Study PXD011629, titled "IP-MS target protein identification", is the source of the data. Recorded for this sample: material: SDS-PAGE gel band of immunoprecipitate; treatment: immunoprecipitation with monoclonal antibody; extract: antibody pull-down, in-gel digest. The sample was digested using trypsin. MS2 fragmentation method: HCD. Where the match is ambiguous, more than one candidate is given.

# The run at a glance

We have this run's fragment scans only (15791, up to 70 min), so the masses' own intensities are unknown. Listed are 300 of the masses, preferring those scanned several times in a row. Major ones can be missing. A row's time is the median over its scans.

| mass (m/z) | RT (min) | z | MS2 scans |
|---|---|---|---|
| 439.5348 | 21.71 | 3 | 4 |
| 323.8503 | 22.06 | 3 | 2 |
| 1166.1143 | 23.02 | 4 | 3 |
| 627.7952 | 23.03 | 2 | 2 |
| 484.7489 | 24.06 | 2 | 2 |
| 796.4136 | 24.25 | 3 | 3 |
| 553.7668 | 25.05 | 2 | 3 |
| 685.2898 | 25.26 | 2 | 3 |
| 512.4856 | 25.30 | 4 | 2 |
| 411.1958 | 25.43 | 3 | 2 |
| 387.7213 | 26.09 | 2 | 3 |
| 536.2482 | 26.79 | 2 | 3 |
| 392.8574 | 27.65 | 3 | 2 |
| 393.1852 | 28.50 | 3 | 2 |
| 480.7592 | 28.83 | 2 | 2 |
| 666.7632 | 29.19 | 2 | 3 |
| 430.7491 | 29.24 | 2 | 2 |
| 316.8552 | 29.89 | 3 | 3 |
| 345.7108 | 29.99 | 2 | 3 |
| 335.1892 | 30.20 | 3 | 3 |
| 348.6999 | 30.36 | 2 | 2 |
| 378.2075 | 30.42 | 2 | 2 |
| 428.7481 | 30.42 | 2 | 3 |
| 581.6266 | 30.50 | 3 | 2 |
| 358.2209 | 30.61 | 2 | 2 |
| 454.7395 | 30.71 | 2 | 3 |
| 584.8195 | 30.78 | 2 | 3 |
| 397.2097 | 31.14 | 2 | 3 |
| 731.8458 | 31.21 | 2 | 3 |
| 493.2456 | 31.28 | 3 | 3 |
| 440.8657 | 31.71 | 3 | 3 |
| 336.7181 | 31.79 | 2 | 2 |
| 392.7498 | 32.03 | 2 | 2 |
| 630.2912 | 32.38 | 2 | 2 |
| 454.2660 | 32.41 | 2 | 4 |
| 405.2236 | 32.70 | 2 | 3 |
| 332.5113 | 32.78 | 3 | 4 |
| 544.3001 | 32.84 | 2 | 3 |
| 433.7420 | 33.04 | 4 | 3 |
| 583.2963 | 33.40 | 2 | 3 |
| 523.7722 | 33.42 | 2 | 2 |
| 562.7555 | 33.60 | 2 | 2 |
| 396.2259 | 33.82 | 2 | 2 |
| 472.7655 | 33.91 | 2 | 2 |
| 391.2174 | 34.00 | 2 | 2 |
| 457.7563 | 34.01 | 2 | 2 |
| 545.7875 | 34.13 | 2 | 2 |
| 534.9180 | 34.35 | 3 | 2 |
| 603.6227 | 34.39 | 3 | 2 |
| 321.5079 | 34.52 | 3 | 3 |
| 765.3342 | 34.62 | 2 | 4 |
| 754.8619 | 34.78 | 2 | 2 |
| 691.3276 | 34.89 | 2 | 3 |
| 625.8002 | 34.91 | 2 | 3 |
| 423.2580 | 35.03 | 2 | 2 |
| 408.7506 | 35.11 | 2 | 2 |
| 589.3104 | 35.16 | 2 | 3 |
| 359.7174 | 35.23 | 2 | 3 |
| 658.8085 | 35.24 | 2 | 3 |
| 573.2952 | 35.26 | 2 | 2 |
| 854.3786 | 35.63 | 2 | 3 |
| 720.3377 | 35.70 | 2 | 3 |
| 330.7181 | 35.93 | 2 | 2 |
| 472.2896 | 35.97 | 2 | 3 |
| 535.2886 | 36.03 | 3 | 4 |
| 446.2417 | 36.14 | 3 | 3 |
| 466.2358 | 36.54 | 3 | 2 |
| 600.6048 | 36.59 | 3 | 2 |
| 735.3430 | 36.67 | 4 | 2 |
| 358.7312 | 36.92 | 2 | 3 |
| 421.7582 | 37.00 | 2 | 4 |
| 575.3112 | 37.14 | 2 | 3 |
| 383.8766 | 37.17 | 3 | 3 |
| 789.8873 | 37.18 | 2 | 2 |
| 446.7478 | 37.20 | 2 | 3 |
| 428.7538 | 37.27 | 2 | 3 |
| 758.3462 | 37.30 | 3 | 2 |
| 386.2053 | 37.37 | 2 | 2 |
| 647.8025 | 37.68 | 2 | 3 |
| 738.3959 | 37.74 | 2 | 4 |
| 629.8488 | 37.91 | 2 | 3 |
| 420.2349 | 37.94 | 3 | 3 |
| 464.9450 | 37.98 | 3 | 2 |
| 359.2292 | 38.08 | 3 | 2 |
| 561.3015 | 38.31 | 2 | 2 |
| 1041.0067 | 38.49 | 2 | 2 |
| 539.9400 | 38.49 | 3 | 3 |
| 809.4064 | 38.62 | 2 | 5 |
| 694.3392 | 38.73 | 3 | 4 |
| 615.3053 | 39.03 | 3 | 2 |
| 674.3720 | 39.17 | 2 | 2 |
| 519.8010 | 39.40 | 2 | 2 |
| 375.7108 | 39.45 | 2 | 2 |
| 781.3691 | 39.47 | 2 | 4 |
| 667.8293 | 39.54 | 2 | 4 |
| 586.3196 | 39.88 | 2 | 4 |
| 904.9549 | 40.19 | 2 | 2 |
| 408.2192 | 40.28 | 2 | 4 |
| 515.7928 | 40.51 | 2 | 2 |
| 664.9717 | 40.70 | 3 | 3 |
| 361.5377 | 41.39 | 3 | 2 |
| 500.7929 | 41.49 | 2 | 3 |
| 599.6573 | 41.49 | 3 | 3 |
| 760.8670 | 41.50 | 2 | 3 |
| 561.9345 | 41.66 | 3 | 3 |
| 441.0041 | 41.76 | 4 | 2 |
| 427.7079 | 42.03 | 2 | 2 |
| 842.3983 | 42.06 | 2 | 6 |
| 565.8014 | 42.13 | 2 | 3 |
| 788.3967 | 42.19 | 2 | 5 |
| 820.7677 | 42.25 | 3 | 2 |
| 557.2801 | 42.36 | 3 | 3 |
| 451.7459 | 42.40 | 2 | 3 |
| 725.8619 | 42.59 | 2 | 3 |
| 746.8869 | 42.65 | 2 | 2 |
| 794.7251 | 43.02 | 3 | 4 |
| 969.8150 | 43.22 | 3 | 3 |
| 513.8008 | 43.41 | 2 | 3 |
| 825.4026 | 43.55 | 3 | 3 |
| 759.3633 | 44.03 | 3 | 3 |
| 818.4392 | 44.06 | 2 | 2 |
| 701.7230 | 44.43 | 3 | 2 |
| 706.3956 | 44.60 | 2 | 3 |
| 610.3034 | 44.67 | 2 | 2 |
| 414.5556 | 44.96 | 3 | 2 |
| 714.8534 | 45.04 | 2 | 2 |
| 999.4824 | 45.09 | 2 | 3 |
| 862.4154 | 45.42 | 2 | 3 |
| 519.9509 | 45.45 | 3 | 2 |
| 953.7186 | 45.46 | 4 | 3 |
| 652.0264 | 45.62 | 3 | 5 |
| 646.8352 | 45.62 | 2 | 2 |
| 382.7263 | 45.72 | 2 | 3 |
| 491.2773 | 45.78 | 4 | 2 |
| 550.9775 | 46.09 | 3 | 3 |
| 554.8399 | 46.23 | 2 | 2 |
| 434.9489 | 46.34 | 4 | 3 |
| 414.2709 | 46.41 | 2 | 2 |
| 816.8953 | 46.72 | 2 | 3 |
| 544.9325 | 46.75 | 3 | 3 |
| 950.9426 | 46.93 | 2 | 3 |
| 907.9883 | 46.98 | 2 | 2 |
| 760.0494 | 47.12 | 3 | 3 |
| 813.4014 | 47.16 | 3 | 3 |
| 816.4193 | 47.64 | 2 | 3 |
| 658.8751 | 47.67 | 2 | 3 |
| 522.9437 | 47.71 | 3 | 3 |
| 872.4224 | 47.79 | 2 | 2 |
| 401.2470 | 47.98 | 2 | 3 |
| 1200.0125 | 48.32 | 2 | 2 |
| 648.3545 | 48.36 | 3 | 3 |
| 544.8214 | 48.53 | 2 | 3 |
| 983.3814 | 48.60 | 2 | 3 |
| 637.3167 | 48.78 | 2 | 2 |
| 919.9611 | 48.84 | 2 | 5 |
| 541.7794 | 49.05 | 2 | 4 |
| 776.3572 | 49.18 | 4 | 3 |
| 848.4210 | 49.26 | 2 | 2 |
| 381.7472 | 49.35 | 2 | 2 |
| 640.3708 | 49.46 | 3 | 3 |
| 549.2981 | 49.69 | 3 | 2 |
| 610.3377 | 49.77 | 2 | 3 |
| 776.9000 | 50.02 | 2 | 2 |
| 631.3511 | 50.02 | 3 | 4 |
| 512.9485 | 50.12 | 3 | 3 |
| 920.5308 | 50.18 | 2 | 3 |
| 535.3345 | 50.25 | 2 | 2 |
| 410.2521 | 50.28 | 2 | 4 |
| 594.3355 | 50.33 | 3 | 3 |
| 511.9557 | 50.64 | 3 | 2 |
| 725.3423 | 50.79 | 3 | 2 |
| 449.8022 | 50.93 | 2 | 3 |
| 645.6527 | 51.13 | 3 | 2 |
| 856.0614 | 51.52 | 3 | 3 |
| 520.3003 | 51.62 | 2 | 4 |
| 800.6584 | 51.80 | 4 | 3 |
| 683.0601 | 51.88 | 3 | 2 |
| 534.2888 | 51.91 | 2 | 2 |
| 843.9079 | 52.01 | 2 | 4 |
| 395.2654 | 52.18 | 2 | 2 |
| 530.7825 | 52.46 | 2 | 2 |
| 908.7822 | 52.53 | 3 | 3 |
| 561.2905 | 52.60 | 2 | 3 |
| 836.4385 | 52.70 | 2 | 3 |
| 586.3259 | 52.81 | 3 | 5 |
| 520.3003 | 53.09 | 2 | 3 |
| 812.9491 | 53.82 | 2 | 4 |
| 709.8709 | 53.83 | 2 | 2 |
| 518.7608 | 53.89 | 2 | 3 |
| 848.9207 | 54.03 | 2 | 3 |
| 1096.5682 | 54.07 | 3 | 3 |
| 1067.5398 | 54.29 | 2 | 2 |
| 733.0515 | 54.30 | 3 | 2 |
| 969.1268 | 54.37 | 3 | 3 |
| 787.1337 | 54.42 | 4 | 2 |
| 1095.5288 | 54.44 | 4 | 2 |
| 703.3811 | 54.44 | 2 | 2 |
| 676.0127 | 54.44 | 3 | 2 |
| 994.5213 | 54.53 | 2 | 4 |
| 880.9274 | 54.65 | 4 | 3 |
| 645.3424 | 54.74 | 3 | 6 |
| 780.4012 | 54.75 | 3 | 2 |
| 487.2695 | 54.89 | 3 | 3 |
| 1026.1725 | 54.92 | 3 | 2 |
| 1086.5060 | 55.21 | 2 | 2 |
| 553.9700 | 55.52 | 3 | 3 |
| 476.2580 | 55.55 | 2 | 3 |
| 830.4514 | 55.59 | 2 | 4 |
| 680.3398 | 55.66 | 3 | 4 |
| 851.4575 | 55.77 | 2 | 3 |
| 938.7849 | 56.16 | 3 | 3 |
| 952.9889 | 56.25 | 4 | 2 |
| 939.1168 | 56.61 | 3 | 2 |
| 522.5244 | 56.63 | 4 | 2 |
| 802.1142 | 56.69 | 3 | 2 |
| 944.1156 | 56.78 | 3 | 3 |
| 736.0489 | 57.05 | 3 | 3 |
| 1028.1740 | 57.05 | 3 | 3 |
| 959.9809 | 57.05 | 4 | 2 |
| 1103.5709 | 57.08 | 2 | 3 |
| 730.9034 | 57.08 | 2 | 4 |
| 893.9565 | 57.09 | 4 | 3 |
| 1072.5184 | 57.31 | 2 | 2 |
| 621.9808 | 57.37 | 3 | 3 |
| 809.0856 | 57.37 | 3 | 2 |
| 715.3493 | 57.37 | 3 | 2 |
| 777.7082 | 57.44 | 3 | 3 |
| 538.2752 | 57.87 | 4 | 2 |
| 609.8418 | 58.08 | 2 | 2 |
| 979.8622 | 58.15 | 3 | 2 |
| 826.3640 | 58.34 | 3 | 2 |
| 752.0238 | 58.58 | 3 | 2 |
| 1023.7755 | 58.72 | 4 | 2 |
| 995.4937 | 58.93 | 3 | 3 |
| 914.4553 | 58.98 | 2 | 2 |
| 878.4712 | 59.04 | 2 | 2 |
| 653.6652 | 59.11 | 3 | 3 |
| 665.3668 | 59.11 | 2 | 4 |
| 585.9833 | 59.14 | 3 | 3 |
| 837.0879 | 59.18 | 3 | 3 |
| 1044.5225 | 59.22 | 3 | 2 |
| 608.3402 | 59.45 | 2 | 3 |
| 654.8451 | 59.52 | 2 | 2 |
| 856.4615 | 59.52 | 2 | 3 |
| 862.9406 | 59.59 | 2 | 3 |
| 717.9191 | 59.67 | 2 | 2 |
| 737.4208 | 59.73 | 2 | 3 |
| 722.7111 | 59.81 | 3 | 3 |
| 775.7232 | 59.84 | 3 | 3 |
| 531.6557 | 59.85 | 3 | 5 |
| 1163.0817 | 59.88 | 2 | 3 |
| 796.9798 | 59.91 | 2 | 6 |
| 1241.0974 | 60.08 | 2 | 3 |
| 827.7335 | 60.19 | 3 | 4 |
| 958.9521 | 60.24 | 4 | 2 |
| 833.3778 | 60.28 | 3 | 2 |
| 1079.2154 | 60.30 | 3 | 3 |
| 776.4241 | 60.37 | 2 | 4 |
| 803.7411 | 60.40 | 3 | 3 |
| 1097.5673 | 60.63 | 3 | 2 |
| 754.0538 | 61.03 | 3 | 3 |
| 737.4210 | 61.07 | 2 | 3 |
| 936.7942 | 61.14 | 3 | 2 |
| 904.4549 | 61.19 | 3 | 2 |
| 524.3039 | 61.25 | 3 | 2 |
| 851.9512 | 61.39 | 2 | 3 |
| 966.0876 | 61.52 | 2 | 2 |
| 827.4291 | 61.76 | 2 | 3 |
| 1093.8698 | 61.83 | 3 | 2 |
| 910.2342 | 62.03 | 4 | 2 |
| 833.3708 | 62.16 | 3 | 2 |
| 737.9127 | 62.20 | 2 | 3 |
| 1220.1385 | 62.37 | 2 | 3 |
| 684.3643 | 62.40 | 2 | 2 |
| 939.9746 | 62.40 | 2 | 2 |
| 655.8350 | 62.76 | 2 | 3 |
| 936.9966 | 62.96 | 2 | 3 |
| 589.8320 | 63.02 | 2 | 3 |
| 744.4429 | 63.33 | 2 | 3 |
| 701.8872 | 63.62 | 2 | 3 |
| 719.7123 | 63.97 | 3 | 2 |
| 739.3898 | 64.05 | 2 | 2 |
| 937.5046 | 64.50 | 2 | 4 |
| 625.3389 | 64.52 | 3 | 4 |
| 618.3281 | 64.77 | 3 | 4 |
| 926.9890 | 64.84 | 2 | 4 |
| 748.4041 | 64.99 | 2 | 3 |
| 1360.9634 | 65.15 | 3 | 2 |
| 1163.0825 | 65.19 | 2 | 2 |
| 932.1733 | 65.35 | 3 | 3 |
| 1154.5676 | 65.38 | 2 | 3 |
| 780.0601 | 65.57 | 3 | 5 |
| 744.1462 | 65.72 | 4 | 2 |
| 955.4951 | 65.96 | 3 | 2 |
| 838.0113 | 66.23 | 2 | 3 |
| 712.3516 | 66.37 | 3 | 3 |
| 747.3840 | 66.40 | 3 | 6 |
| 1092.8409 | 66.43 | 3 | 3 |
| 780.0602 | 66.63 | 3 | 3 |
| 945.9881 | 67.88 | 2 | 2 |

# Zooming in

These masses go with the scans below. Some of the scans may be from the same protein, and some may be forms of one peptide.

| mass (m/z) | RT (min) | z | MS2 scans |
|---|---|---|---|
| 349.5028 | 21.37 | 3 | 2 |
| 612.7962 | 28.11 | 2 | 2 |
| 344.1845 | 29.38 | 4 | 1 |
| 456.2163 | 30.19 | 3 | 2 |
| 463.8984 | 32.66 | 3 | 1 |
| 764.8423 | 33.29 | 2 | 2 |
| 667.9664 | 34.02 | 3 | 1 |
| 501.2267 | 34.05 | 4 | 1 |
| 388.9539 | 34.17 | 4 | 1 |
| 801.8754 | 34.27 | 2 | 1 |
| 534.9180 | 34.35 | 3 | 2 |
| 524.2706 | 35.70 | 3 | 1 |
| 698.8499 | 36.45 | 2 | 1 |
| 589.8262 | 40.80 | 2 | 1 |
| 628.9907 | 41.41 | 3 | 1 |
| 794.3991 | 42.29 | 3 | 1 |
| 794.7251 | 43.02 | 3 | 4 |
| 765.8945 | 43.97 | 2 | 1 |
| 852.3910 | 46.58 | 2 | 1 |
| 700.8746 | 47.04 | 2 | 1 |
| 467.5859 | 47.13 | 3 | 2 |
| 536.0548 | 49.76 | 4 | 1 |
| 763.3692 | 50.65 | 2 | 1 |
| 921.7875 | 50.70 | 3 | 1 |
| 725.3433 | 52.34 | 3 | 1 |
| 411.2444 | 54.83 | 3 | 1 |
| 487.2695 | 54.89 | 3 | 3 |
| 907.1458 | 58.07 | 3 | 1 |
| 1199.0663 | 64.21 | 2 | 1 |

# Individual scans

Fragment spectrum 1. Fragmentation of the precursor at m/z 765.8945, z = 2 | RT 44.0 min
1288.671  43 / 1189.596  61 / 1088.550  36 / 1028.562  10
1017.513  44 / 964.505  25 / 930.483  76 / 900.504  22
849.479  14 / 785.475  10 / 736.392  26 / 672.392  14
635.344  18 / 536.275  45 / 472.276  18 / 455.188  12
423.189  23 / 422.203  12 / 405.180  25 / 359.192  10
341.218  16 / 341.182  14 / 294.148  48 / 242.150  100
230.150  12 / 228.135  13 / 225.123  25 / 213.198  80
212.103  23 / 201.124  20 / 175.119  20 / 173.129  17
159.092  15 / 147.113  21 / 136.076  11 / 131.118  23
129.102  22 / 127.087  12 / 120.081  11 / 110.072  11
Ranked matches:
1. LGGPNQDLTVLEM(ox)K | confident, 99%
What each peak is: y1 = 147.113 | y2 = 294.148 | y3 = 423.189 | y4 = 536.275 | y5 = 635.344 | y6 = 736.392 | y7 = 849.479 | y8 = 964.505 | b3 = 228.135 | y1-H2O = 129.102 | y2-CH4SO = 230.150 | y3-CH4SO = 359.192 | y3-H2O = 405.180 | y4-CH4SO = 472.276 | y6-CH4SO = 672.392 | y7-CH4SO = 785.475 | y8-CH4SO = 900.504 | y9-CH4SO = 1028.562 | b5-NH3 = 422.203 | int. GGP = 212.103 | int. PNQD = 455.188

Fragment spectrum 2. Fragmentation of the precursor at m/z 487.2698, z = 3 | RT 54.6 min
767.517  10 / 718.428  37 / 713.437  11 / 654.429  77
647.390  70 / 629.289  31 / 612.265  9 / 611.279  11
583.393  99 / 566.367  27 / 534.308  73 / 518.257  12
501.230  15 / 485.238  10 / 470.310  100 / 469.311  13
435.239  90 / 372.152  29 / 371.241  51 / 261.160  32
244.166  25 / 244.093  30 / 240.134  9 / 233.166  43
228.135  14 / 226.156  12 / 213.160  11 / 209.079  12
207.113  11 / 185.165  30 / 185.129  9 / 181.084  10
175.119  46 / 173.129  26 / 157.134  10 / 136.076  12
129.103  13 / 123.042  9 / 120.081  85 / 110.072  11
Ranked matches:
1. GSLNEQIALVLM(ox)R | confident, 99%
What each peak is: y1 = 175.119 | y3 = 435.239 | y4 = 534.308 | y5 = 647.390 | y6 = 718.428 | b5 = 501.230 | b6 = 629.289 | y3-CH4SO = 371.241 | y4-CH4SO = 470.310 | y5-CH4SO = 583.393 | y6-CH4SO = 654.429 | y7-CH4SO = 767.517 | b3-H2O = 240.134 | b6-H2O = 611.279 | b6-NH3 = 612.265 | int. NEQ = 372.152 | int. LNEQ = 485.238

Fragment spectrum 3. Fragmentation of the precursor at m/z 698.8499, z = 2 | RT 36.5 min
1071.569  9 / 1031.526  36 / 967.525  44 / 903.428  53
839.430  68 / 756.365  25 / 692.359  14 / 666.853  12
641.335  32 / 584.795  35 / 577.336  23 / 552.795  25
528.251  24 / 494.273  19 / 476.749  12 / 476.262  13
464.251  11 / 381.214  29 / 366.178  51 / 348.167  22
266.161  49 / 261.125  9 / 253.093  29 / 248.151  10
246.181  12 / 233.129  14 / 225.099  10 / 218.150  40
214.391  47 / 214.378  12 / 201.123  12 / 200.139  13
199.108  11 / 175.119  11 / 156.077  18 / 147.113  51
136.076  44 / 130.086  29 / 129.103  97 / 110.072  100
Ranked matches:
1. LDHKFDLM(ox)YAK | leaning, 80%
2. IDHKFDLM(ox)YAK | doubtful, 20%
These differ only by I and L, which have the same mass.
What each peak is, taking the likeliest candidate: y1 = 147.113 | y2 = 218.150 | y3 = 381.214 | y4 = 528.251 | y7 = 903.428 | y8 = 1031.526 | y9++ = 584.795 | b3 = 366.178 | b4 = 494.273 | b5 = 641.335 | b6 = 756.365 | y1-H2O = 129.103 | y1-NH3 = 130.086 | y2-H2O = 200.139 | y4-CH4SO = 464.251 | y5-CH4SO = 577.336 | y6-CH4SO = 692.359 | y7-CH4SO = 839.430 | y8-CH4SO = 967.525 | y9-CH4SO++ = 552.795 | b3-H2O = 348.167 | b4-H2O = 476.262 | a2 = 201.123 | p-CH4SO++ = 666.853 | int. DH-CO = 225.099 | int. DH = 253.093 | int. LM(ox) = 261.125 | int. HK = 266.161 | immonium H = 110.072 | immonium Y = 136.076

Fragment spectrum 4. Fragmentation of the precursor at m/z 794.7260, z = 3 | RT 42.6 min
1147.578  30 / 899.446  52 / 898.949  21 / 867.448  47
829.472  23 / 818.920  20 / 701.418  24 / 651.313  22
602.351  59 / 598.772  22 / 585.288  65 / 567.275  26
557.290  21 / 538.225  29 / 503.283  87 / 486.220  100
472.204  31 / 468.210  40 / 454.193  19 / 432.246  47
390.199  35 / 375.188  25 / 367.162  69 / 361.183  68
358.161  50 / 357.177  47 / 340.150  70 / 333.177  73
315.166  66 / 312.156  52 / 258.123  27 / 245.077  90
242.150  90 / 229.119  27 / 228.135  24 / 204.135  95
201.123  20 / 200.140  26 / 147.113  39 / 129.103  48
Ranked matches:
1. EDIQVPPGN(deam)GNIGNM(ox)QVVAVEGK | leaning, 80%
2. EDIQVPPGNGN(deam)IGNM(ox)QVVAVEGK | doubtful, 20%
The site of the modification is ambiguous.
What each peak is, taking the likeliest candidate: y1 = 147.113 | y2 = 204.135 | y3 = 333.177 | y4 = 432.246 | y5 = 503.283 | y6 = 602.351 | y7 = 701.418 | y8 = 829.472 | y11 = 1147.578 | y18++ = 899.446 | b2 = 245.077 | b3 = 358.161 | b4 = 486.220 | b5 = 585.288 | y1-H2O = 129.103 | y3-H2O = 315.166 | y18-CH4SO++ = 867.448 | b3-H2O = 340.150 | b4-H2O = 468.210 | b5-H2O = 567.275 | a5 = 557.290 | int. QV-CO = 200.140 | int. DI-CO = 201.123 | int. QV = 228.135 | int. DI = 229.119 | int. IQ = 242.150 | int. DIQ = 357.177 | int. PPGN(deam) = 367.162 | int. PPGN(deam)GN = 538.225

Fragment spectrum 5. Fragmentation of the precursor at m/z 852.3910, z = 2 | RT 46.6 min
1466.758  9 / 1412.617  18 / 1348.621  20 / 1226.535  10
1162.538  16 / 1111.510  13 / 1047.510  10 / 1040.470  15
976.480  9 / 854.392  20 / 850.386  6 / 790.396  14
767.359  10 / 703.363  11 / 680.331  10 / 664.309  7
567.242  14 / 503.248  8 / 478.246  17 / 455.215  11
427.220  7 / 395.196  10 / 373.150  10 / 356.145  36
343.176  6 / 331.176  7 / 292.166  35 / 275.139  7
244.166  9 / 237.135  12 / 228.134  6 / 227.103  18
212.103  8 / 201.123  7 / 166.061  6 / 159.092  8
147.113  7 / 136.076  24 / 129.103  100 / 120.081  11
Ranked matches:
1. YKWDAWSSLGDM(ox)TK | confident, 99%
What each peak is: y1 = 147.113 | y3 = 395.196 | y5 = 567.242 | y6 = 680.331 | y7 = 767.359 | y8 = 854.392 | y9 = 1040.470 | y10 = 1111.510 | y11 = 1226.535 | y12 = 1412.617 | b2 = 292.166 | b3 = 478.246 | b5 = 664.309 | b6 = 850.386 | y1-H2O = 129.103 | y5-CH4SO = 503.248 | y7-CH4SO = 703.363 | y8-CH4SO = 790.396 | y9-CH4SO = 976.480 | y10-CH4SO = 1047.510 | y11-CH4SO = 1162.538 | y12-CH4SO = 1348.621 | b2-NH3 = 275.139 | int. WDA = 373.150 | immonium Y = 136.076 | immonium W = 159.092

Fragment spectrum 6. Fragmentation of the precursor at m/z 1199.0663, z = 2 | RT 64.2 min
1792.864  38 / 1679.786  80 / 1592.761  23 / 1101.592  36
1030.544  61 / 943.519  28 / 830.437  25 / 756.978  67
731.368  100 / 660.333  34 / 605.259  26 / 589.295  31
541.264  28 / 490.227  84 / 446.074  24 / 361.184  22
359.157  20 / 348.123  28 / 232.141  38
Ranked matches:
1. SAAEM(ox)VLSDDNFASIVAAVEEGR | confident, 99%
What each peak is: y2 = 232.141 | y3 = 361.184 | y4 = 490.227 | y5 = 589.295 | y6 = 660.333 | y7 = 731.368 | y8 = 830.437 | y9 = 943.519 | y11 = 1101.592 | y15 = 1592.761 | y16 = 1679.786 | y17 = 1792.864 | b4 = 359.157 | b6 = 605.259 | b6-CH4SO = 541.264 | int. AEM(ox) = 348.123

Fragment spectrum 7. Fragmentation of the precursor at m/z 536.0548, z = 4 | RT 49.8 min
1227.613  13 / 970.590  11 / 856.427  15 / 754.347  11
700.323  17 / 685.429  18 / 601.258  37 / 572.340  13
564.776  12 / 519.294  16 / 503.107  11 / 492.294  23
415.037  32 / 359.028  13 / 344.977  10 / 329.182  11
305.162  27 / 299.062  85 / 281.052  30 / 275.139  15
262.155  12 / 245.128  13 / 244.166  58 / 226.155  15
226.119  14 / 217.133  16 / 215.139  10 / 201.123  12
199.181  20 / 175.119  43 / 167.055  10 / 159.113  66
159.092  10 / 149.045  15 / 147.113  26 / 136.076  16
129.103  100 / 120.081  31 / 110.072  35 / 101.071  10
Ranked matches:
1. SVHETRFEAAVKVIQSLPK as its M+2 isotope | fairly confident, 90%
What each peak is: y1 = 147.113 | y2 = 244.166 | y5 = 572.340 | y6 = 685.429 | b10++ = 564.776 | b11 = 1227.613 | y1-H2O = 129.103 | y2-H2O = 226.155 | a2 = 159.113 | int. IQS = 329.182 | immonium Q = 101.071 | immonium H = 110.072 | immonium F = 120.081

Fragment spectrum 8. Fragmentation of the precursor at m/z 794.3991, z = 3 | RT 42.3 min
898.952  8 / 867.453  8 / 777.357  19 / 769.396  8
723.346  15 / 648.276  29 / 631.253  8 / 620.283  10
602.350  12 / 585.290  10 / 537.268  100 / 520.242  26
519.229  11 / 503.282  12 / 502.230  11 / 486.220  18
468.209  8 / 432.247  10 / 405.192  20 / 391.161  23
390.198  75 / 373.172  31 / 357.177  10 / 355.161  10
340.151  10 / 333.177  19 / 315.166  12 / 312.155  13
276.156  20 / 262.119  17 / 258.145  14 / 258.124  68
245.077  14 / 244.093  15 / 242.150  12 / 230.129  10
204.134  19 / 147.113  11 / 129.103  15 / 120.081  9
Ranked matches:
1. EDIQVPPGNGNIGNM(ox)QVVAVEGK | fairly confident, 90%
What each peak is: y1 = 147.113 | y2 = 204.134 | y3 = 333.177 | y4 = 432.247 | y5 = 503.282 | y6 = 602.350 | y18++ = 898.952 | b2 = 245.077 | b4 = 486.220 | b5 = 585.290 | y1-H2O = 129.103 | y3-H2O = 315.166 | y10-NH3++ = 537.268 | b3-H2O = 340.151 | b4-H2O = 468.209 | int. DIQ = 357.177

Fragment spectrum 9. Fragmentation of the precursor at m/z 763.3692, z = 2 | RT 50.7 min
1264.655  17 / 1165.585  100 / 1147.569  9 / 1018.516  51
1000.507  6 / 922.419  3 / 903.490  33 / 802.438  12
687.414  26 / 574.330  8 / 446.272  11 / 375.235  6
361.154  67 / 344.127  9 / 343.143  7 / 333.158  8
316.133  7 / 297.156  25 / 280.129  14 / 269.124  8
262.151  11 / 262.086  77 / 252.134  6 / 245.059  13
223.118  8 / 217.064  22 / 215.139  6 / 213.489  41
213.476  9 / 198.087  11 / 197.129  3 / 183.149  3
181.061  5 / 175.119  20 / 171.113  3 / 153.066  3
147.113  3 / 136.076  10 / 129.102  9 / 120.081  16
Ranked matches:
1. M(ox)NVFDTDLQALSR | confident, 99%
What each peak is: y1 = 175.119 | y2 = 262.151 | y3 = 375.235 | y4 = 446.272 | y5 = 574.330 | y6 = 687.414 | y7 = 802.438 | y8 = 903.490 | y9 = 1018.516 | y10 = 1165.585 | y11 = 1264.655 | b2 = 262.086 | b3 = 361.154 | y9-H2O = 1000.507 | y10-H2O = 1147.569 | b2-CH4SO = 198.087 | b2-NH3 = 245.059 | b3-CH4SO = 297.156 | b3-H2O = 343.143 | b3-NH3 = 344.127 | a3 = 333.158 | immonium F = 120.081

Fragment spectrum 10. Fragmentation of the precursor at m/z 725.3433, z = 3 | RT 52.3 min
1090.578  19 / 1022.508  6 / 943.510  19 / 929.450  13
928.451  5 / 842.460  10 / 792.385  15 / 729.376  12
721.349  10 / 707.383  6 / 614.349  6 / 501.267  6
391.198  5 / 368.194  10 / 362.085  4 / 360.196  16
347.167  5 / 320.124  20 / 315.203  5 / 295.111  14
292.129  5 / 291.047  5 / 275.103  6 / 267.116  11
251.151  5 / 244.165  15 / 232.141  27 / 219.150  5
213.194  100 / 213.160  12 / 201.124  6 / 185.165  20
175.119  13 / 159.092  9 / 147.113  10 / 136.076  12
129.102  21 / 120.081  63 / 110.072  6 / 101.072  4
Ranked matches:
1. DGFVQDIQNDIHASSSLN(deam)GR | fairly confident, 90%
What each peak is: y1 = 175.119 | y2 = 232.141 | y3 = 347.167 | y7 = 721.349 | y8 = 792.385 | y9 = 929.450 | b3 = 320.124 | a3 = 292.129 | immonium Q = 101.072 | immonium H = 110.072 | immonium F = 120.081

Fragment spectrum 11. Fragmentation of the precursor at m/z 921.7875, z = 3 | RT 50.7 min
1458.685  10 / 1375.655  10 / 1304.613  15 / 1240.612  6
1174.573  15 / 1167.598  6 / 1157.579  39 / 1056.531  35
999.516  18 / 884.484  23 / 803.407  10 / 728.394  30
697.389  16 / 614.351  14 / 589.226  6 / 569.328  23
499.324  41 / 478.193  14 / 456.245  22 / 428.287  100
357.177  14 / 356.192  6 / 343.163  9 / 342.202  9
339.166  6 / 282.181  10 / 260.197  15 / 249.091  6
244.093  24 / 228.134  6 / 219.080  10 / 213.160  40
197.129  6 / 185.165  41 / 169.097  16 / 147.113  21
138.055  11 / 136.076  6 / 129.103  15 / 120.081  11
Ranked matches:
1. IVENLQSFNEITAM(ox)TGDGVNDAPALK | confident, 99%
What each peak is: y1 = 147.113 | y2 = 260.197 | y4 = 428.287 | y5 = 499.324 | y6 = 614.351 | y7 = 728.394 | y9 = 884.484 | y10 = 999.516 | y11 = 1056.531 | y12 = 1157.579 | y13 = 1304.613 | y14 = 1375.655 | b2 = 213.160 | b3 = 342.202 | b4 = 456.245 | b5 = 569.328 | b6 = 697.389 | b10 = 1174.573 | y1-H2O = 129.103 | y13-CH4SO = 1240.612 | y15-H2O = 1458.685 | a2 = 185.165 | int. AP = 169.097 | int. AM(ox) = 219.080 | int. NL = 228.134 | int. EN = 244.093 | int. M(ox)T = 249.091 | int. PAL = 282.181 | int. ENL-H2O = 339.166 | int. VEN = 343.163 | int. NLQ = 356.192 | int. ENL = 357.177 | int. SFNE = 478.193 | immonium F = 120.081

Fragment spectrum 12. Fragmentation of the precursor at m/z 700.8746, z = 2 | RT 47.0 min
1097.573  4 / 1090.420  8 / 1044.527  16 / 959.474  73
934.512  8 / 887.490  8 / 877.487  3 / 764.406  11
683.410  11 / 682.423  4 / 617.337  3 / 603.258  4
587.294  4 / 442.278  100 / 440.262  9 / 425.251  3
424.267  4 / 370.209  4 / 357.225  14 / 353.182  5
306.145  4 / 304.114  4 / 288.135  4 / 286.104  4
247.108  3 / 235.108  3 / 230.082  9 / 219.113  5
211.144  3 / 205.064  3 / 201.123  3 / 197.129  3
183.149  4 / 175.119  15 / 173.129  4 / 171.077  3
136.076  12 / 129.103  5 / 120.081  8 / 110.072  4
Ranked matches:
1. LSRPGFWDPIGR | fairly confident, 90%
What each peak is: y1 = 175.119 | y4 = 442.278 | y9 = 1044.527 | b2 = 201.123 | b3 = 357.225 | b8 = 959.474 | y4-H2O = 424.267 | y4-NH3 = 425.251 | a2 = 173.129 | int. PI-CO = 183.149 | int. PI = 211.144 | int. PGFWD = 603.258 | immonium F = 120.081

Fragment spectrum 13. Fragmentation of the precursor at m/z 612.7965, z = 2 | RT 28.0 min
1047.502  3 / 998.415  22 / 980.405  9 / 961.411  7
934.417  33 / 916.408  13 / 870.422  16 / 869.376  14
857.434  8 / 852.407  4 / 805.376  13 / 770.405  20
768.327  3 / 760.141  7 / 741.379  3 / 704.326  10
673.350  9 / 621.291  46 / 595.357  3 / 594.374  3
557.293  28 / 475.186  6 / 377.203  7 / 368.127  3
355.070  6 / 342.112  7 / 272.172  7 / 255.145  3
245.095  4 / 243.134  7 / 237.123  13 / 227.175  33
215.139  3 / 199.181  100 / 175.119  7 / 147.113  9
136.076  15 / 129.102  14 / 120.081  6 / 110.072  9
Ranked matches:
1. IIETM(ox)PM(ox)TEK | confident, 99%
What each peak is: y1 = 147.113 | y3 = 377.203 | y5 = 621.291 | y6 = 768.327 | y7 = 869.376 | y8 = 998.415 | b2 = 227.175 | y1-H2O = 129.102 | y5-CH4SO = 557.293 | y6-CH4SO = 704.326 | y7-CH4SO = 805.376 | y8-CH4SO = 934.417 | y8-H2O = 980.405 | y9-CH4SO = 1047.502 | a2 = 199.181 | int. IE-CO = 215.139 | int. IE = 243.134 | int. M(ox)P = 245.095 | int. ETM(ox)P = 475.186

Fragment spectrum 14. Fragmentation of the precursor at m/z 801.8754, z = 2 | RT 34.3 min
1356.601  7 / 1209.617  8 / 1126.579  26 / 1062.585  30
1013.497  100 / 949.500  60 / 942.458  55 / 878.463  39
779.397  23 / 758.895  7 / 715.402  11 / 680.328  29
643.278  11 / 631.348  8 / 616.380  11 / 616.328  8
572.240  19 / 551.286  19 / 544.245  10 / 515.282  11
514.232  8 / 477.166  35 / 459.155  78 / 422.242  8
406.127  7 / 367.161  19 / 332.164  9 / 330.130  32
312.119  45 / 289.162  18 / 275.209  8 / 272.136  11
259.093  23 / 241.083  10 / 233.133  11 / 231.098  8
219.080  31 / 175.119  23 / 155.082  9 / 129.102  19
Ranked matches:
1. EEAM(ox)IAYVEEM(ox)KK | confident, 99%
What each peak is: y2 = 275.209 | y3 = 422.242 | y4 = 551.286 | y5 = 680.328 | y6 = 779.397 | y7 = 942.458 | y8 = 1013.497 | y9 = 1126.579 | b2 = 259.093 | b3 = 330.130 | b4 = 477.166 | y1-H2O = 129.102 | y5-CH4SO = 616.328 | y6-CH4SO = 715.402 | y7-CH4SO = 878.463 | y8-CH4SO = 949.500 | y9-CH4SO = 1062.585 | y10-CH4SO = 1209.617 | b2-H2O = 241.083 | b3-H2O = 312.119 | b4-H2O = 459.155 | b5-H2O = 572.240 | b6-H2O = 643.278 | a2 = 231.098 | int. AM(ox) = 219.080 | int. AM(ox)I = 332.164 | int. EEM(ox) = 406.127

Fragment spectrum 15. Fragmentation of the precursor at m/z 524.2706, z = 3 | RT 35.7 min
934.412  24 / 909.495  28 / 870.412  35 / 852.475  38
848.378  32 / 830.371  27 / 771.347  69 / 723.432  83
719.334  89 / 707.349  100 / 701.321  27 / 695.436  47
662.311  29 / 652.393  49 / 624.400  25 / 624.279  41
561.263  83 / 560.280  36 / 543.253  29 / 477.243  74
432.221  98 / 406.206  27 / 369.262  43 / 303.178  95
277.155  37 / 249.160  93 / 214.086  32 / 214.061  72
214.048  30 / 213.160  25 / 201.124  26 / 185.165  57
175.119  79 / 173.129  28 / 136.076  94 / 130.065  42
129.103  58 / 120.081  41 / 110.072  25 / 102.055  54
Ranked matches:
1. IVRPWAEGTEEGAR | confident, 99%
What each peak is: y1 = 175.119 | y3 = 303.178 | y4 = 432.221 | y5 = 561.263 | y6 = 662.311 | y7 = 719.334 | y8 = 848.378 | b2 = 213.160 | b3 = 369.262 | b5 = 652.393 | b6 = 723.432 | b7 = 852.475 | b8 = 909.495 | y5-H2O = 543.253 | y7-H2O = 701.321 | y8-H2O = 830.371 | a2 = 185.165 | a5 = 624.400 | a6 = 695.436 | immonium E = 102.055

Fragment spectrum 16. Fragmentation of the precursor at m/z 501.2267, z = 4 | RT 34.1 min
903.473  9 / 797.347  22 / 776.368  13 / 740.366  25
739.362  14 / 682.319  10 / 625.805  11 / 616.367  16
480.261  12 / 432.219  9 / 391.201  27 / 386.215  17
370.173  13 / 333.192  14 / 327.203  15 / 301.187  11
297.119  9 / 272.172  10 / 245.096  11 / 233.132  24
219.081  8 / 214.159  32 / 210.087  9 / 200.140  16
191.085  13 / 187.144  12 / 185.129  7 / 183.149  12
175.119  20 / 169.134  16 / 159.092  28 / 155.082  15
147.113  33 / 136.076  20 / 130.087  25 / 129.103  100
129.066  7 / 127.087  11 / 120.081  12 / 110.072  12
Ranked matches:
1. M(ox)AGASPTKDDSKDSDFWK | fairly confident, 90%
What each peak is: y1 = 147.113 | y2 = 333.192 | y3 = 480.261 | y5 = 682.319 | y6 = 797.347 | b2 = 219.081 | y1-H2O = 129.103 | y1-NH3 = 130.087 | b2-CH4SO = 155.082 | b5-CH4SO = 370.173 | a2 = 191.085 | int. PTK = 327.203 | immonium F = 120.081 | immonium W = 159.092

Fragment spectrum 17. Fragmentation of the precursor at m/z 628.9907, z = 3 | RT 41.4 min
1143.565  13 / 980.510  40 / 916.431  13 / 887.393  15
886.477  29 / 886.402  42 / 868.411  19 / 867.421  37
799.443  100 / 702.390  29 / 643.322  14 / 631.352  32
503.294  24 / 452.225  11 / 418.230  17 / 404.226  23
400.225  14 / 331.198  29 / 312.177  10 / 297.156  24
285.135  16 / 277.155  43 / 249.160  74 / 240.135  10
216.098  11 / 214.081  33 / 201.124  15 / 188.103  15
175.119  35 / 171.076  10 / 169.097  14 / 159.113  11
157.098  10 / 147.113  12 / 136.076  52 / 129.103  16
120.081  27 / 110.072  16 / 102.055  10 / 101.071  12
Ranked matches:
1. HFSVTAEGGLSPAQVTGAR | confident, 99%
What each peak is: y1 = 175.119 | y4 = 404.226 | y5 = 503.294 | y6 = 631.352 | y7 = 702.390 | y8 = 799.443 | y8++ = 400.225 | y9 = 886.477 | b2 = 285.135 | b6 = 643.322 | b9 = 886.402 | int. PA = 169.097 | int. VT = 201.124 | int. PAQ = 297.156 | immonium Q = 101.071 | immonium E = 102.055 | immonium H = 110.072 | immonium F = 120.081

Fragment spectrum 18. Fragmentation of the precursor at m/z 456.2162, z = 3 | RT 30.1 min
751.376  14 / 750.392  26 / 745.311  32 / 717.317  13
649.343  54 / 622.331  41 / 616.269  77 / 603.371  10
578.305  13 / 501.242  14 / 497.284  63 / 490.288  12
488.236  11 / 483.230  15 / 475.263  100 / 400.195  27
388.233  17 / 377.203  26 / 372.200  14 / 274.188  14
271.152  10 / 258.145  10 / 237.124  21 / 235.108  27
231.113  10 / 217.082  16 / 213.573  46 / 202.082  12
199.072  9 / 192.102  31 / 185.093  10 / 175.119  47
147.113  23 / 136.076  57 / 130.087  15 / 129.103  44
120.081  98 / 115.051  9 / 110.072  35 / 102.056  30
Ranked matches:
1. RGGETDEFSNVR | confident, 99%
What each peak is: y1 = 175.119 | y2 = 274.188 | y3 = 388.233 | y4 = 475.263 | y5 = 622.331 | y6 = 751.376 | b3 = 271.152 | b4 = 400.195 | b5 = 501.242 | b6 = 616.269 | b7 = 745.311 | b5-H2O = 483.230 | a4 = 372.200 | a7 = 717.317 | int. GG = 115.051 | int. TD-H2O = 199.072 | int. SN = 202.082 | int. TD = 217.082 | int. FS = 235.108 | immonium E = 102.056 | immonium F = 120.081

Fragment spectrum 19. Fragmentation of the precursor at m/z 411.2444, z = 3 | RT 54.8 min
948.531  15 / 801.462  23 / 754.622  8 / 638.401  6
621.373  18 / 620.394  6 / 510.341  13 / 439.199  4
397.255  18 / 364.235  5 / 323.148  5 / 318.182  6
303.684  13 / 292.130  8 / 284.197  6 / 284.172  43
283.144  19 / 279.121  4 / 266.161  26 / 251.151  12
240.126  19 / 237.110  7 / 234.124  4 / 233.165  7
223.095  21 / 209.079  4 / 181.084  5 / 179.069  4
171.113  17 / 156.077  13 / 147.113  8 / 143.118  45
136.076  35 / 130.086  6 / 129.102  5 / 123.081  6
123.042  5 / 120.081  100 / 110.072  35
Ranked matches:
1. LGLFYQLLHK | confident, 99%
What each peak is: y1 = 147.113 | y2 = 284.172 | y3 = 397.255 | y4 = 510.341 | y5 = 638.401 | y6 = 801.462 | y7 = 948.531 | b2 = 171.113 | b3 = 284.197 | y1-H2O = 129.102 | y1-NH3 = 130.086 | y2-H2O = 266.161 | y5-NH3 = 621.373 | a2 = 143.118 | int. LH = 251.151 | int. YQ = 292.130 | int. GLF = 318.182 | int. LLH = 364.235 | int. FYQ = 439.199 | immonium H = 110.072 | immonium F = 120.081 | immonium Y = 136.076

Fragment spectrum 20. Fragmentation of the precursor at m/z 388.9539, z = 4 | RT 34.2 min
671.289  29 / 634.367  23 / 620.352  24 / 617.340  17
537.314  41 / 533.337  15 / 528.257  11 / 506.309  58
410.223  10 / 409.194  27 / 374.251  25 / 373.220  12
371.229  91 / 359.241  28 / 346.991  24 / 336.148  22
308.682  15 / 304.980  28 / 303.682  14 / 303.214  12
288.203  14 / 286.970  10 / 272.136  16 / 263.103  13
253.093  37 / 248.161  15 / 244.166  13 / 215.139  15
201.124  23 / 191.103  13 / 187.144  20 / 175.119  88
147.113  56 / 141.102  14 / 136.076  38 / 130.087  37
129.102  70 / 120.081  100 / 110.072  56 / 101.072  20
Ranked matches:
1. LDHKFDLM(ox)YAKR | leaning, 70%
2. IDHKFDLM(ox)YAKR | doubtful, 20%
These differ only by I and L, which have the same mass.
What each peak is, taking the likeliest candidate: y1 = 175.119 | y2 = 303.214 | y3 = 374.251 | y4 = 537.314 | y5-CH4SO = 620.352 | a2 = 201.124 | int. DHKF = 528.257 | immonium H = 110.072 | immonium F = 120.081 | immonium Y = 136.076

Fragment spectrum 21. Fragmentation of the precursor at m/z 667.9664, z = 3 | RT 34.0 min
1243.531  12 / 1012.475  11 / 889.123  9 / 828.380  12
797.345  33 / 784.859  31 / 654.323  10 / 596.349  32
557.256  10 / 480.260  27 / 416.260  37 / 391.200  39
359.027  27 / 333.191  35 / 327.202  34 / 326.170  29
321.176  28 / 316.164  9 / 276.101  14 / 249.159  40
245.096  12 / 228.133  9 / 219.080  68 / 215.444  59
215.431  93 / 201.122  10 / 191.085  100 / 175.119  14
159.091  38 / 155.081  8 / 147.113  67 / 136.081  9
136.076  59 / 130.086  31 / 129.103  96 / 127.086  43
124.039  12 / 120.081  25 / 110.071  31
Same neutral mass as scan 16, at another charge and at about the same time. Recurring here: scan 16's b2, y1, y2, y3 and y6.
Ranked matches:
1. M(ox)AGASPTKDDSKDSDFWK | confident, 99%
What each peak is: y1 = 147.113 | y2 = 333.191 | y3 = 480.260 | y6 = 797.345 | y8 = 1012.475 | y13++ = 784.859 | y14++ = 828.380 | b2 = 219.080 | b3 = 276.101 | y1-H2O = 129.103 | y1-NH3 = 130.086 | y2-NH3 = 316.164 | b2-CH4SO = 155.081 | a2 = 191.085 | int. PTK = 327.202 | int. PTKDD = 557.256 | immonium F = 120.081 | immonium W = 159.091

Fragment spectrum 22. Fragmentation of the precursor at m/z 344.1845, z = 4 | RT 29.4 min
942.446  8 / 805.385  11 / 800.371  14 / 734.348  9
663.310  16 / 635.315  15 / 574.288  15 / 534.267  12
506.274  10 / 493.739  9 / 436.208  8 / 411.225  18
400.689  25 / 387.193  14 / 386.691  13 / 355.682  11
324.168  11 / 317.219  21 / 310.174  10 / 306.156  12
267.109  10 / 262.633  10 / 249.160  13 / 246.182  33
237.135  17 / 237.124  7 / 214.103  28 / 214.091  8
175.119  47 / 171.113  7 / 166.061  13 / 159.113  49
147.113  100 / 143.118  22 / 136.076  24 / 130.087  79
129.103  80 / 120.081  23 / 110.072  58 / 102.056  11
Ranked matches:
1. SVHETRFEAAVK | confident, 99%
What each peak is: y1 = 147.113 | y2 = 246.182 | y3 = 317.219 | y3++ = 159.113 | b3 = 324.168 | b6++ = 355.682 | b8++ = 493.739 | y1-H2O = 129.103 | y1-NH3 = 130.087 | b3-H2O = 306.156 | int. AV-CO = 143.118 | int. AV = 171.113 | int. VH = 237.135 | int. HE = 267.109 | int. ETRF = 534.267 | immonium E = 102.056 | immonium H = 110.072 | immonium F = 120.081

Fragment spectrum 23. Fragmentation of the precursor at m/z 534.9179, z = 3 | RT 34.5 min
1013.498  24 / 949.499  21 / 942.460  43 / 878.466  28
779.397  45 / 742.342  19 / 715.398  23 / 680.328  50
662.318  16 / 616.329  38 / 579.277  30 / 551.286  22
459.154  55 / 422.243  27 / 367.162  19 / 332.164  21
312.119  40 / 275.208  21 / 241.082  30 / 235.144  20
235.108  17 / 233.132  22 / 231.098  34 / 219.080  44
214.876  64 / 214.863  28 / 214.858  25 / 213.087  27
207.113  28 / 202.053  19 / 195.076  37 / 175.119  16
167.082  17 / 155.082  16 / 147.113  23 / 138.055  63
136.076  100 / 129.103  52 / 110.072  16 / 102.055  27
The same neutral mass as scan 14, in a different charge state and at about the same time. Shared peaks include that scan's y2, y3, y4, y5, y6, y7 and y8.
Ranked matches:
1. EEAM(ox)IAYVEEM(ox)KK | confident, 99%
What each peak is: y1 = 147.113 | y2 = 275.208 | y3 = 422.243 | y4 = 551.286 | y5 = 680.328 | y6 = 779.397 | y7 = 942.460 | y8 = 1013.498 | y1-H2O = 129.103 | y5-CH4SO = 616.329 | y5-H2O = 662.318 | y6-CH4SO = 715.398 | y7-CH4SO = 878.466 | y8-CH4SO = 949.499 | b2-H2O = 241.082 | b3-H2O = 312.119 | b4-H2O = 459.154 | a1 = 102.055 | a2 = 231.098 | int. AY-CO = 207.113 | int. AM(ox) = 219.080 | int. AY = 235.108 | int. AM(ox)I = 332.164 | immonium Y = 136.076

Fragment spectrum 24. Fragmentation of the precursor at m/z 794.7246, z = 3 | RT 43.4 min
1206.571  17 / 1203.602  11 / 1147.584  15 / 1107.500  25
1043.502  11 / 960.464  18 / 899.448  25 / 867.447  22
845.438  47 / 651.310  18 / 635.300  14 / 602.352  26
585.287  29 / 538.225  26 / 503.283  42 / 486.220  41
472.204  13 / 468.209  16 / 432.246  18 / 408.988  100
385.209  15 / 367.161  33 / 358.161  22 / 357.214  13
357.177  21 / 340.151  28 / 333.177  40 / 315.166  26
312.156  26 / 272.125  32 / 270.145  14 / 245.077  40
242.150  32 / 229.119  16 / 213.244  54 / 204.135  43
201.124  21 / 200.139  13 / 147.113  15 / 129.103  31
Compared with scan 8, this peptide measures about 0.98 Da heavier. Recurring here: scan 8's b4, b5, y1, y2, y3, y4, y5 and y6. Moved by the same mass, divided by the ion's charge: that scan's y18++ to 899.448.
Ranked matches:
1. EDIQVPPGN(deam)GNIGNM(ox)QVVAVEGK | leaning, 70%
2. EDIQVPPGNGN(deam)IGNM(ox)QVVAVEGK | doubtful, 20%
What each peak is, taking the likeliest candidate: y1 = 147.113 | y2 = 204.135 | y3 = 333.177 | y4 = 432.246 | y5 = 503.283 | y6 = 602.352 | y11 = 1147.584 | y18++ = 899.448 | b2 = 245.077 | b3 = 358.161 | b4 = 486.220 | b5 = 585.287 | y1-H2O = 129.103 | y3-H2O = 315.166 | y18-CH4SO++ = 867.447 | b3-H2O = 340.151 | b4-H2O = 468.209 | int. DIQ = 357.177 | int. PPGN(deam) = 367.161 | int. PPGN(deam)GN = 538.225

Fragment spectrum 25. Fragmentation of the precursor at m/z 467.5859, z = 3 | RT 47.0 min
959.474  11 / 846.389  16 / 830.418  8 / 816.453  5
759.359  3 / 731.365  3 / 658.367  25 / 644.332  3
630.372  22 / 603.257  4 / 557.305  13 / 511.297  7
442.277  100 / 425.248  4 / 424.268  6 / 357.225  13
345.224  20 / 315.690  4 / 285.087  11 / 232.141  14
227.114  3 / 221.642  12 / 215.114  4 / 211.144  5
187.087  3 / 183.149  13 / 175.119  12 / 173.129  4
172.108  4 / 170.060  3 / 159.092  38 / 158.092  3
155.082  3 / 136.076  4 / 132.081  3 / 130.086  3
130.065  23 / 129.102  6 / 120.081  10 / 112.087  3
The same neutral mass as scan 12, at another charge and at about the same time. Recurring here: that scan's b3, b8, y1 and y4.
Ranked matches:
1. LSRPGFWDPIGR | confident, 99%
What each peak is: y1 = 175.119 | y2 = 232.141 | y3 = 345.224 | y4 = 442.277 | y4++ = 221.642 | y5 = 557.305 | y11++ = 644.332 | b3 = 357.225 | b5 = 511.297 | b6 = 658.367 | b8 = 959.474 | y1-NH3 = 158.092 | y2-NH3 = 215.114 | y4-H2O = 424.268 | y4-NH3 = 425.248 | a2 = 173.129 | a6 = 630.372 | int. PG = 155.082 | int. PI-CO = 183.149 | int. PI = 211.144 | int. PGFWD = 603.257 | immonium R-NH3 = 112.087 | immonium F = 120.081 | immonium W = 159.092

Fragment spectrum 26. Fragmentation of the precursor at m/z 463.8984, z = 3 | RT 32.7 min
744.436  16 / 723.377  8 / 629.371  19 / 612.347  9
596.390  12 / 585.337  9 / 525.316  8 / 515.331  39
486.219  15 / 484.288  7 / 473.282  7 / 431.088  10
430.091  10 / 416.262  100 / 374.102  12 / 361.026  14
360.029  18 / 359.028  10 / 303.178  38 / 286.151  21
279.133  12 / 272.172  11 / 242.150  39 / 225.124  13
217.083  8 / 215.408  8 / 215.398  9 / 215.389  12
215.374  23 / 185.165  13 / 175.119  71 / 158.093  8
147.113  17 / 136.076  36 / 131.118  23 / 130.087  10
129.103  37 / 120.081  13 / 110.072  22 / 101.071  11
Ranked matches:
1. LQEDM(ox)QNVLQR | confident, 99%
What each peak is: y1 = 175.119 | y2 = 303.178 | y3 = 416.262 | y4 = 515.331 | y5 = 629.371 | b2 = 242.150 | b4 = 486.219 | y1-NH3 = 158.093 | y2-NH3 = 286.151 | y5-NH3 = 612.347 | b2-NH3 = 225.124 | immonium Q = 101.071

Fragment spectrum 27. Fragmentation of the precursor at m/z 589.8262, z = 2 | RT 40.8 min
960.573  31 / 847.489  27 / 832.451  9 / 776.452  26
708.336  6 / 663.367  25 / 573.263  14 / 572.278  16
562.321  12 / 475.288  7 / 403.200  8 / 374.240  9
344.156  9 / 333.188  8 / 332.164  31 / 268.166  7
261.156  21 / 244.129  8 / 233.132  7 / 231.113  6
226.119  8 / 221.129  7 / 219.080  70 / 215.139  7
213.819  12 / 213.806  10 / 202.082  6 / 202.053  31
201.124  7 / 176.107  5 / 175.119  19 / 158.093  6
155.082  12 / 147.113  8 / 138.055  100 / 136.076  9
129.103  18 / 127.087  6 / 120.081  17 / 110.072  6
Ranked matches:
1. AM(ox)LALTSTLNK | confident, 99%
What each peak is: y1 = 147.113 | y2 = 261.156 | y3 = 374.240 | y4 = 475.288 | y5 = 562.321 | y6 = 663.367 | y7 = 776.452 | y8 = 847.489 | y9 = 960.573 | b2 = 219.080 | b3 = 332.164 | b4 = 403.200 | y1-H2O = 129.103 | y2-NH3 = 244.129 | b2-CH4SO = 155.082 | b3-CH4SO = 268.166 | int. LT = 215.139

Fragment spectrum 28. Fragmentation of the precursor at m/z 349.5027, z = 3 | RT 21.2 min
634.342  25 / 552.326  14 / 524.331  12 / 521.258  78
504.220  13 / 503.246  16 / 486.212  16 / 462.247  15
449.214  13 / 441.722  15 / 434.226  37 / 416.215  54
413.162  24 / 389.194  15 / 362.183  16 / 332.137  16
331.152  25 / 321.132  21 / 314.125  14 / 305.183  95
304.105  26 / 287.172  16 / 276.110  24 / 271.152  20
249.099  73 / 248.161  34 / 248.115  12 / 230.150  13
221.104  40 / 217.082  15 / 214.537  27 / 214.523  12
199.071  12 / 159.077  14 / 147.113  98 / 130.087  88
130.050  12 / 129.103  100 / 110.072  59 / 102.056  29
Ranked matches:
1. M(ox)QHLSEGTK | confident, 99%
What each peak is: y1 = 147.113 | y2 = 248.161 | y3 = 305.183 | y4 = 434.226 | y5 = 521.258 | y6 = 634.342 | b3 = 413.162 | y1-H2O = 129.103 | y1-NH3 = 130.087 | y2-H2O = 230.150 | y3-H2O = 287.172 | y4-H2O = 416.215 | y5-H2O = 503.246 | y8-NH3++ = 441.722 | b4-CH4SO = 462.247 | int. GT = 159.077 | int. SE-H2O = 199.071 | int. SE = 217.082 | immonium E = 102.056 | immonium H = 110.072

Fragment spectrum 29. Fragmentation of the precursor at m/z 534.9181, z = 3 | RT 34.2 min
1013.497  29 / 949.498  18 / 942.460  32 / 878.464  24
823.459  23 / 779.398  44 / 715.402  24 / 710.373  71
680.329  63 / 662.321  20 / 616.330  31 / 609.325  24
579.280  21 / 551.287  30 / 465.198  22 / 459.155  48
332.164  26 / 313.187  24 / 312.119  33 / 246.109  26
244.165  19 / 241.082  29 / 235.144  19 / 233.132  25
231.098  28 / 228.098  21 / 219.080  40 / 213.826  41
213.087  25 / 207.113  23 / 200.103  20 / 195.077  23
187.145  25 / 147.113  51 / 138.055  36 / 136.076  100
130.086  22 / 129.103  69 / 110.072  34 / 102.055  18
The same precursor as scan 23 and at about the same time. Recurring here: scan 23's y1, y4, y5, y6, y7 and y8.
Ranked matches:
1. EEAM(ox)IAYVEEM(ox)KK | confident, 99%
What each peak is: y1 = 147.113 | y4 = 551.287 | y5 = 680.329 | y6 = 779.398 | y7 = 942.460 | y8 = 1013.497 | y1-H2O = 129.103 | y1-NH3 = 130.086 | y5-CH4SO = 616.330 | y5-H2O = 662.321 | y6-CH4SO = 715.402 | y7-CH4SO = 878.464 | y8-CH4SO = 949.498 | b2-H2O = 241.082 | b3-H2O = 312.119 | b4-H2O = 459.155 | a1 = 102.055 | a2 = 231.098 | int. AM(ox) = 219.080 | int. AM(ox)I = 332.164 | immonium Y = 136.076

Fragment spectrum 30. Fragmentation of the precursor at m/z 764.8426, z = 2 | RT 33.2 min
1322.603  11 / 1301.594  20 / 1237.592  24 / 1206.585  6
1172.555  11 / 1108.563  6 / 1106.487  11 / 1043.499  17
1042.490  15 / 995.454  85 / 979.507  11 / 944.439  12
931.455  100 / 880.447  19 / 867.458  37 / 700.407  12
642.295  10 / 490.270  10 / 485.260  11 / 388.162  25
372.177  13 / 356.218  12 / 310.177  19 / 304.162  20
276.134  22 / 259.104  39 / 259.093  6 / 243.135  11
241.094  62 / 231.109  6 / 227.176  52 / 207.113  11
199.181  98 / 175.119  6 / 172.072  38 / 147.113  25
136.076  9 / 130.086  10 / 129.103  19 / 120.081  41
Ranked matches:
1. NGSFQPTNEM(ox)M(ox)LK | fairly confident, 90%
What each peak is: y1 = 147.113 | y8 = 995.454 | b2 = 172.072 | b3 = 259.104 | y1-H2O = 129.103 | y1-NH3 = 130.086 | y4-CH4SO = 490.270 | y8-CH4SO = 931.455 | y9-NH3 = 1106.487 | y10-CH4SO = 1206.585 | b3-H2O = 241.094 | b4-H2O = 388.162 | a3 = 231.109 | immonium F = 120.081

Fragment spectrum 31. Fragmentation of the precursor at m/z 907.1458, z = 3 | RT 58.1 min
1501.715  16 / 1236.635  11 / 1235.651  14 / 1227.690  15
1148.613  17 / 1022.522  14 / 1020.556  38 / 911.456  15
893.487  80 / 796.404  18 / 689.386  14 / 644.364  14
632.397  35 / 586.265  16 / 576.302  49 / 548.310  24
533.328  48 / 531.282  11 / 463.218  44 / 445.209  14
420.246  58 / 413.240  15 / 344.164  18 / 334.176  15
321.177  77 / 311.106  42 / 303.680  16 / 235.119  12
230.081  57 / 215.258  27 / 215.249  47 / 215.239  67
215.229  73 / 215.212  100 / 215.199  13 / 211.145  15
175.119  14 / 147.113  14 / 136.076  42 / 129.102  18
Ranked matches:
1. YGIEILPLPVM(ox)GGQSQSSDVVIVSSK | fairly confident, 90%
What each peak is: y1 = 147.113 | y3 = 321.177 | y4 = 420.246 | y5 = 533.328 | y6 = 632.397 | y10 = 1020.556 | y11 = 1148.613 | y12 = 1235.651 | b3 = 334.176 | b4 = 463.218 | b5 = 576.302 | b6 = 689.386 | y1-H2O = 129.102 | b4-H2O = 445.209 | a5 = 548.310 | int. PVM(ox) = 344.164 | int. GIEI = 413.240 | int. PVM(ox)GGQ = 586.265 | immonium Y = 136.076

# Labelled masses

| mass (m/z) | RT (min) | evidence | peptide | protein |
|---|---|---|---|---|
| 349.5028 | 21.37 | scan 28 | M(ox)QHLSEGTK | ACBD5 |
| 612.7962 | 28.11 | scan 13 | IIETM(ox)PM(ox)TEK | ACBD5 |
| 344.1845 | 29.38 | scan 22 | SVHETRFEAAVK | ACBD5 |
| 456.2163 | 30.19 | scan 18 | RGGETDEFSNVR | ACBD5 |
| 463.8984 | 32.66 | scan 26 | LQEDM(ox)QNVLQR | ACBD5 |
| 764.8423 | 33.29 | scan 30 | NGSFQPTNEM(ox)M(ox)LK | ACBD5 |
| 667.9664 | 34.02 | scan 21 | M(ox)AGASPTKDDSKDSDFWK | OS9 |
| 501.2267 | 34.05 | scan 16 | M(ox)AGASPTKDDSKDSDFWK | OS9 |
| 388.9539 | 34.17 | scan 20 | LDHKFDLM(ox)YAKR (I or L uncertain) | TUBA1A (or a close relative) |
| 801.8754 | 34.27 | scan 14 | EEAM(ox)IAYVEEM(ox)KK | ACBD5 |
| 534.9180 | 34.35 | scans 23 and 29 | EEAM(ox)IAYVEEM(ox)KK | ACBD5 |
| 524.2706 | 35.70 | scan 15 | IVRPWAEGTEEGAR | OS9 |
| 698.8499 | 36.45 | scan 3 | LDHKFDLM(ox)YAK (I or L uncertain) | TUBA1A (or a close relative) |
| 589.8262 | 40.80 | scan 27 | AM(ox)LALTSTLNK | OS9 |
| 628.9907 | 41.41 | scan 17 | HFSVTAEGGLSPAQVTGAR | ATP2A3 |
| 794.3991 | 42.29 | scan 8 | EDIQVPPGNGNIGNM(ox)QVVAVEGK | ACBD5 |
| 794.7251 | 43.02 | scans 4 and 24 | EDIQVPPGN(deam)GNIGNM(ox)QVVAVEGK (site uncertain) | ACBD5 |
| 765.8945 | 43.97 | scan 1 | LGGPNQDLTVLEM(ox)K | OS9 |
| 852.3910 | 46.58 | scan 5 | YKWDAWSSLGDM(ox)TK | ACBD5 |
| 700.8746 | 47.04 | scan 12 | LSRPGFWDPIGR | ACBD5 |
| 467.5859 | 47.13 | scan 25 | LSRPGFWDPIGR | ACBD5 |
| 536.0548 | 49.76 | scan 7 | SVHETRFEAAVKVIQSLPK as its M+2 isotope | ACBD5 |
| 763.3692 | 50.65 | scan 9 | M(ox)NVFDTDLQALSR | ATP2A3 |
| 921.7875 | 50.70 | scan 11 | IVENLQSFNEITAM(ox)TGDGVNDAPALK | ATP2A3 |
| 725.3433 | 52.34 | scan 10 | DGFVQDIQNDIHASSSLN(deam)GR | ACBD5 |
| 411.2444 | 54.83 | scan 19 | LGLFYQLLHK | ILVBL |
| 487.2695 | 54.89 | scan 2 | GSLNEQIALVLM(ox)R | ACBD5 |
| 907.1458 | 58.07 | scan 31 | YGIEILPLPVM(ox)GGQSQSSDVVIVSSK | OS9 |
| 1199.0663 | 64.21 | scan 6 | SAAEM(ox)VLSDDNFASIVAAVEEGR | ATP2A3 |

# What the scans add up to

- Scans 1, 15, 16, 21, 27 and 31: 5 peptides of Protein OS-9 (OS9, Q13438, Homo sapiens). These scans cover residues 41-66, 296-313, 489-499, 550-563 and 595-608 of its 667 residues.
- Scans 2, 4, 5, 7, 8, 10, 12, 13, 14, 18, 22, 23, 24, 25, 26, 28, 29 and 30: 13 peptides of Acyl-CoA-binding domain-containing protein 5 (ACBD5, Q5T8D3, Homo sapiens). These scans cover residues 39-70, 85-133, 242-261, 352-374, 396-407, 414-422 and 443-466 of its 534 residues.
- Scans 3 and 20: 2 peptides of Tubulin alpha-1A chain (TUBA1A, Q71U36, Homo sapiens). These scans cover residues 391-402 of its 451 residues. Each could also come from a close relative.
- Scans 6, 9, 11 and 17: 4 peptides of Sarcoplasmic/endoplasmic reticulum calcium ATPase 3 (ATP2A3, Q93084, Homo sapiens). These scans cover residues 15-33, 452-464, 687-712 and 729-751 of its 999 residues.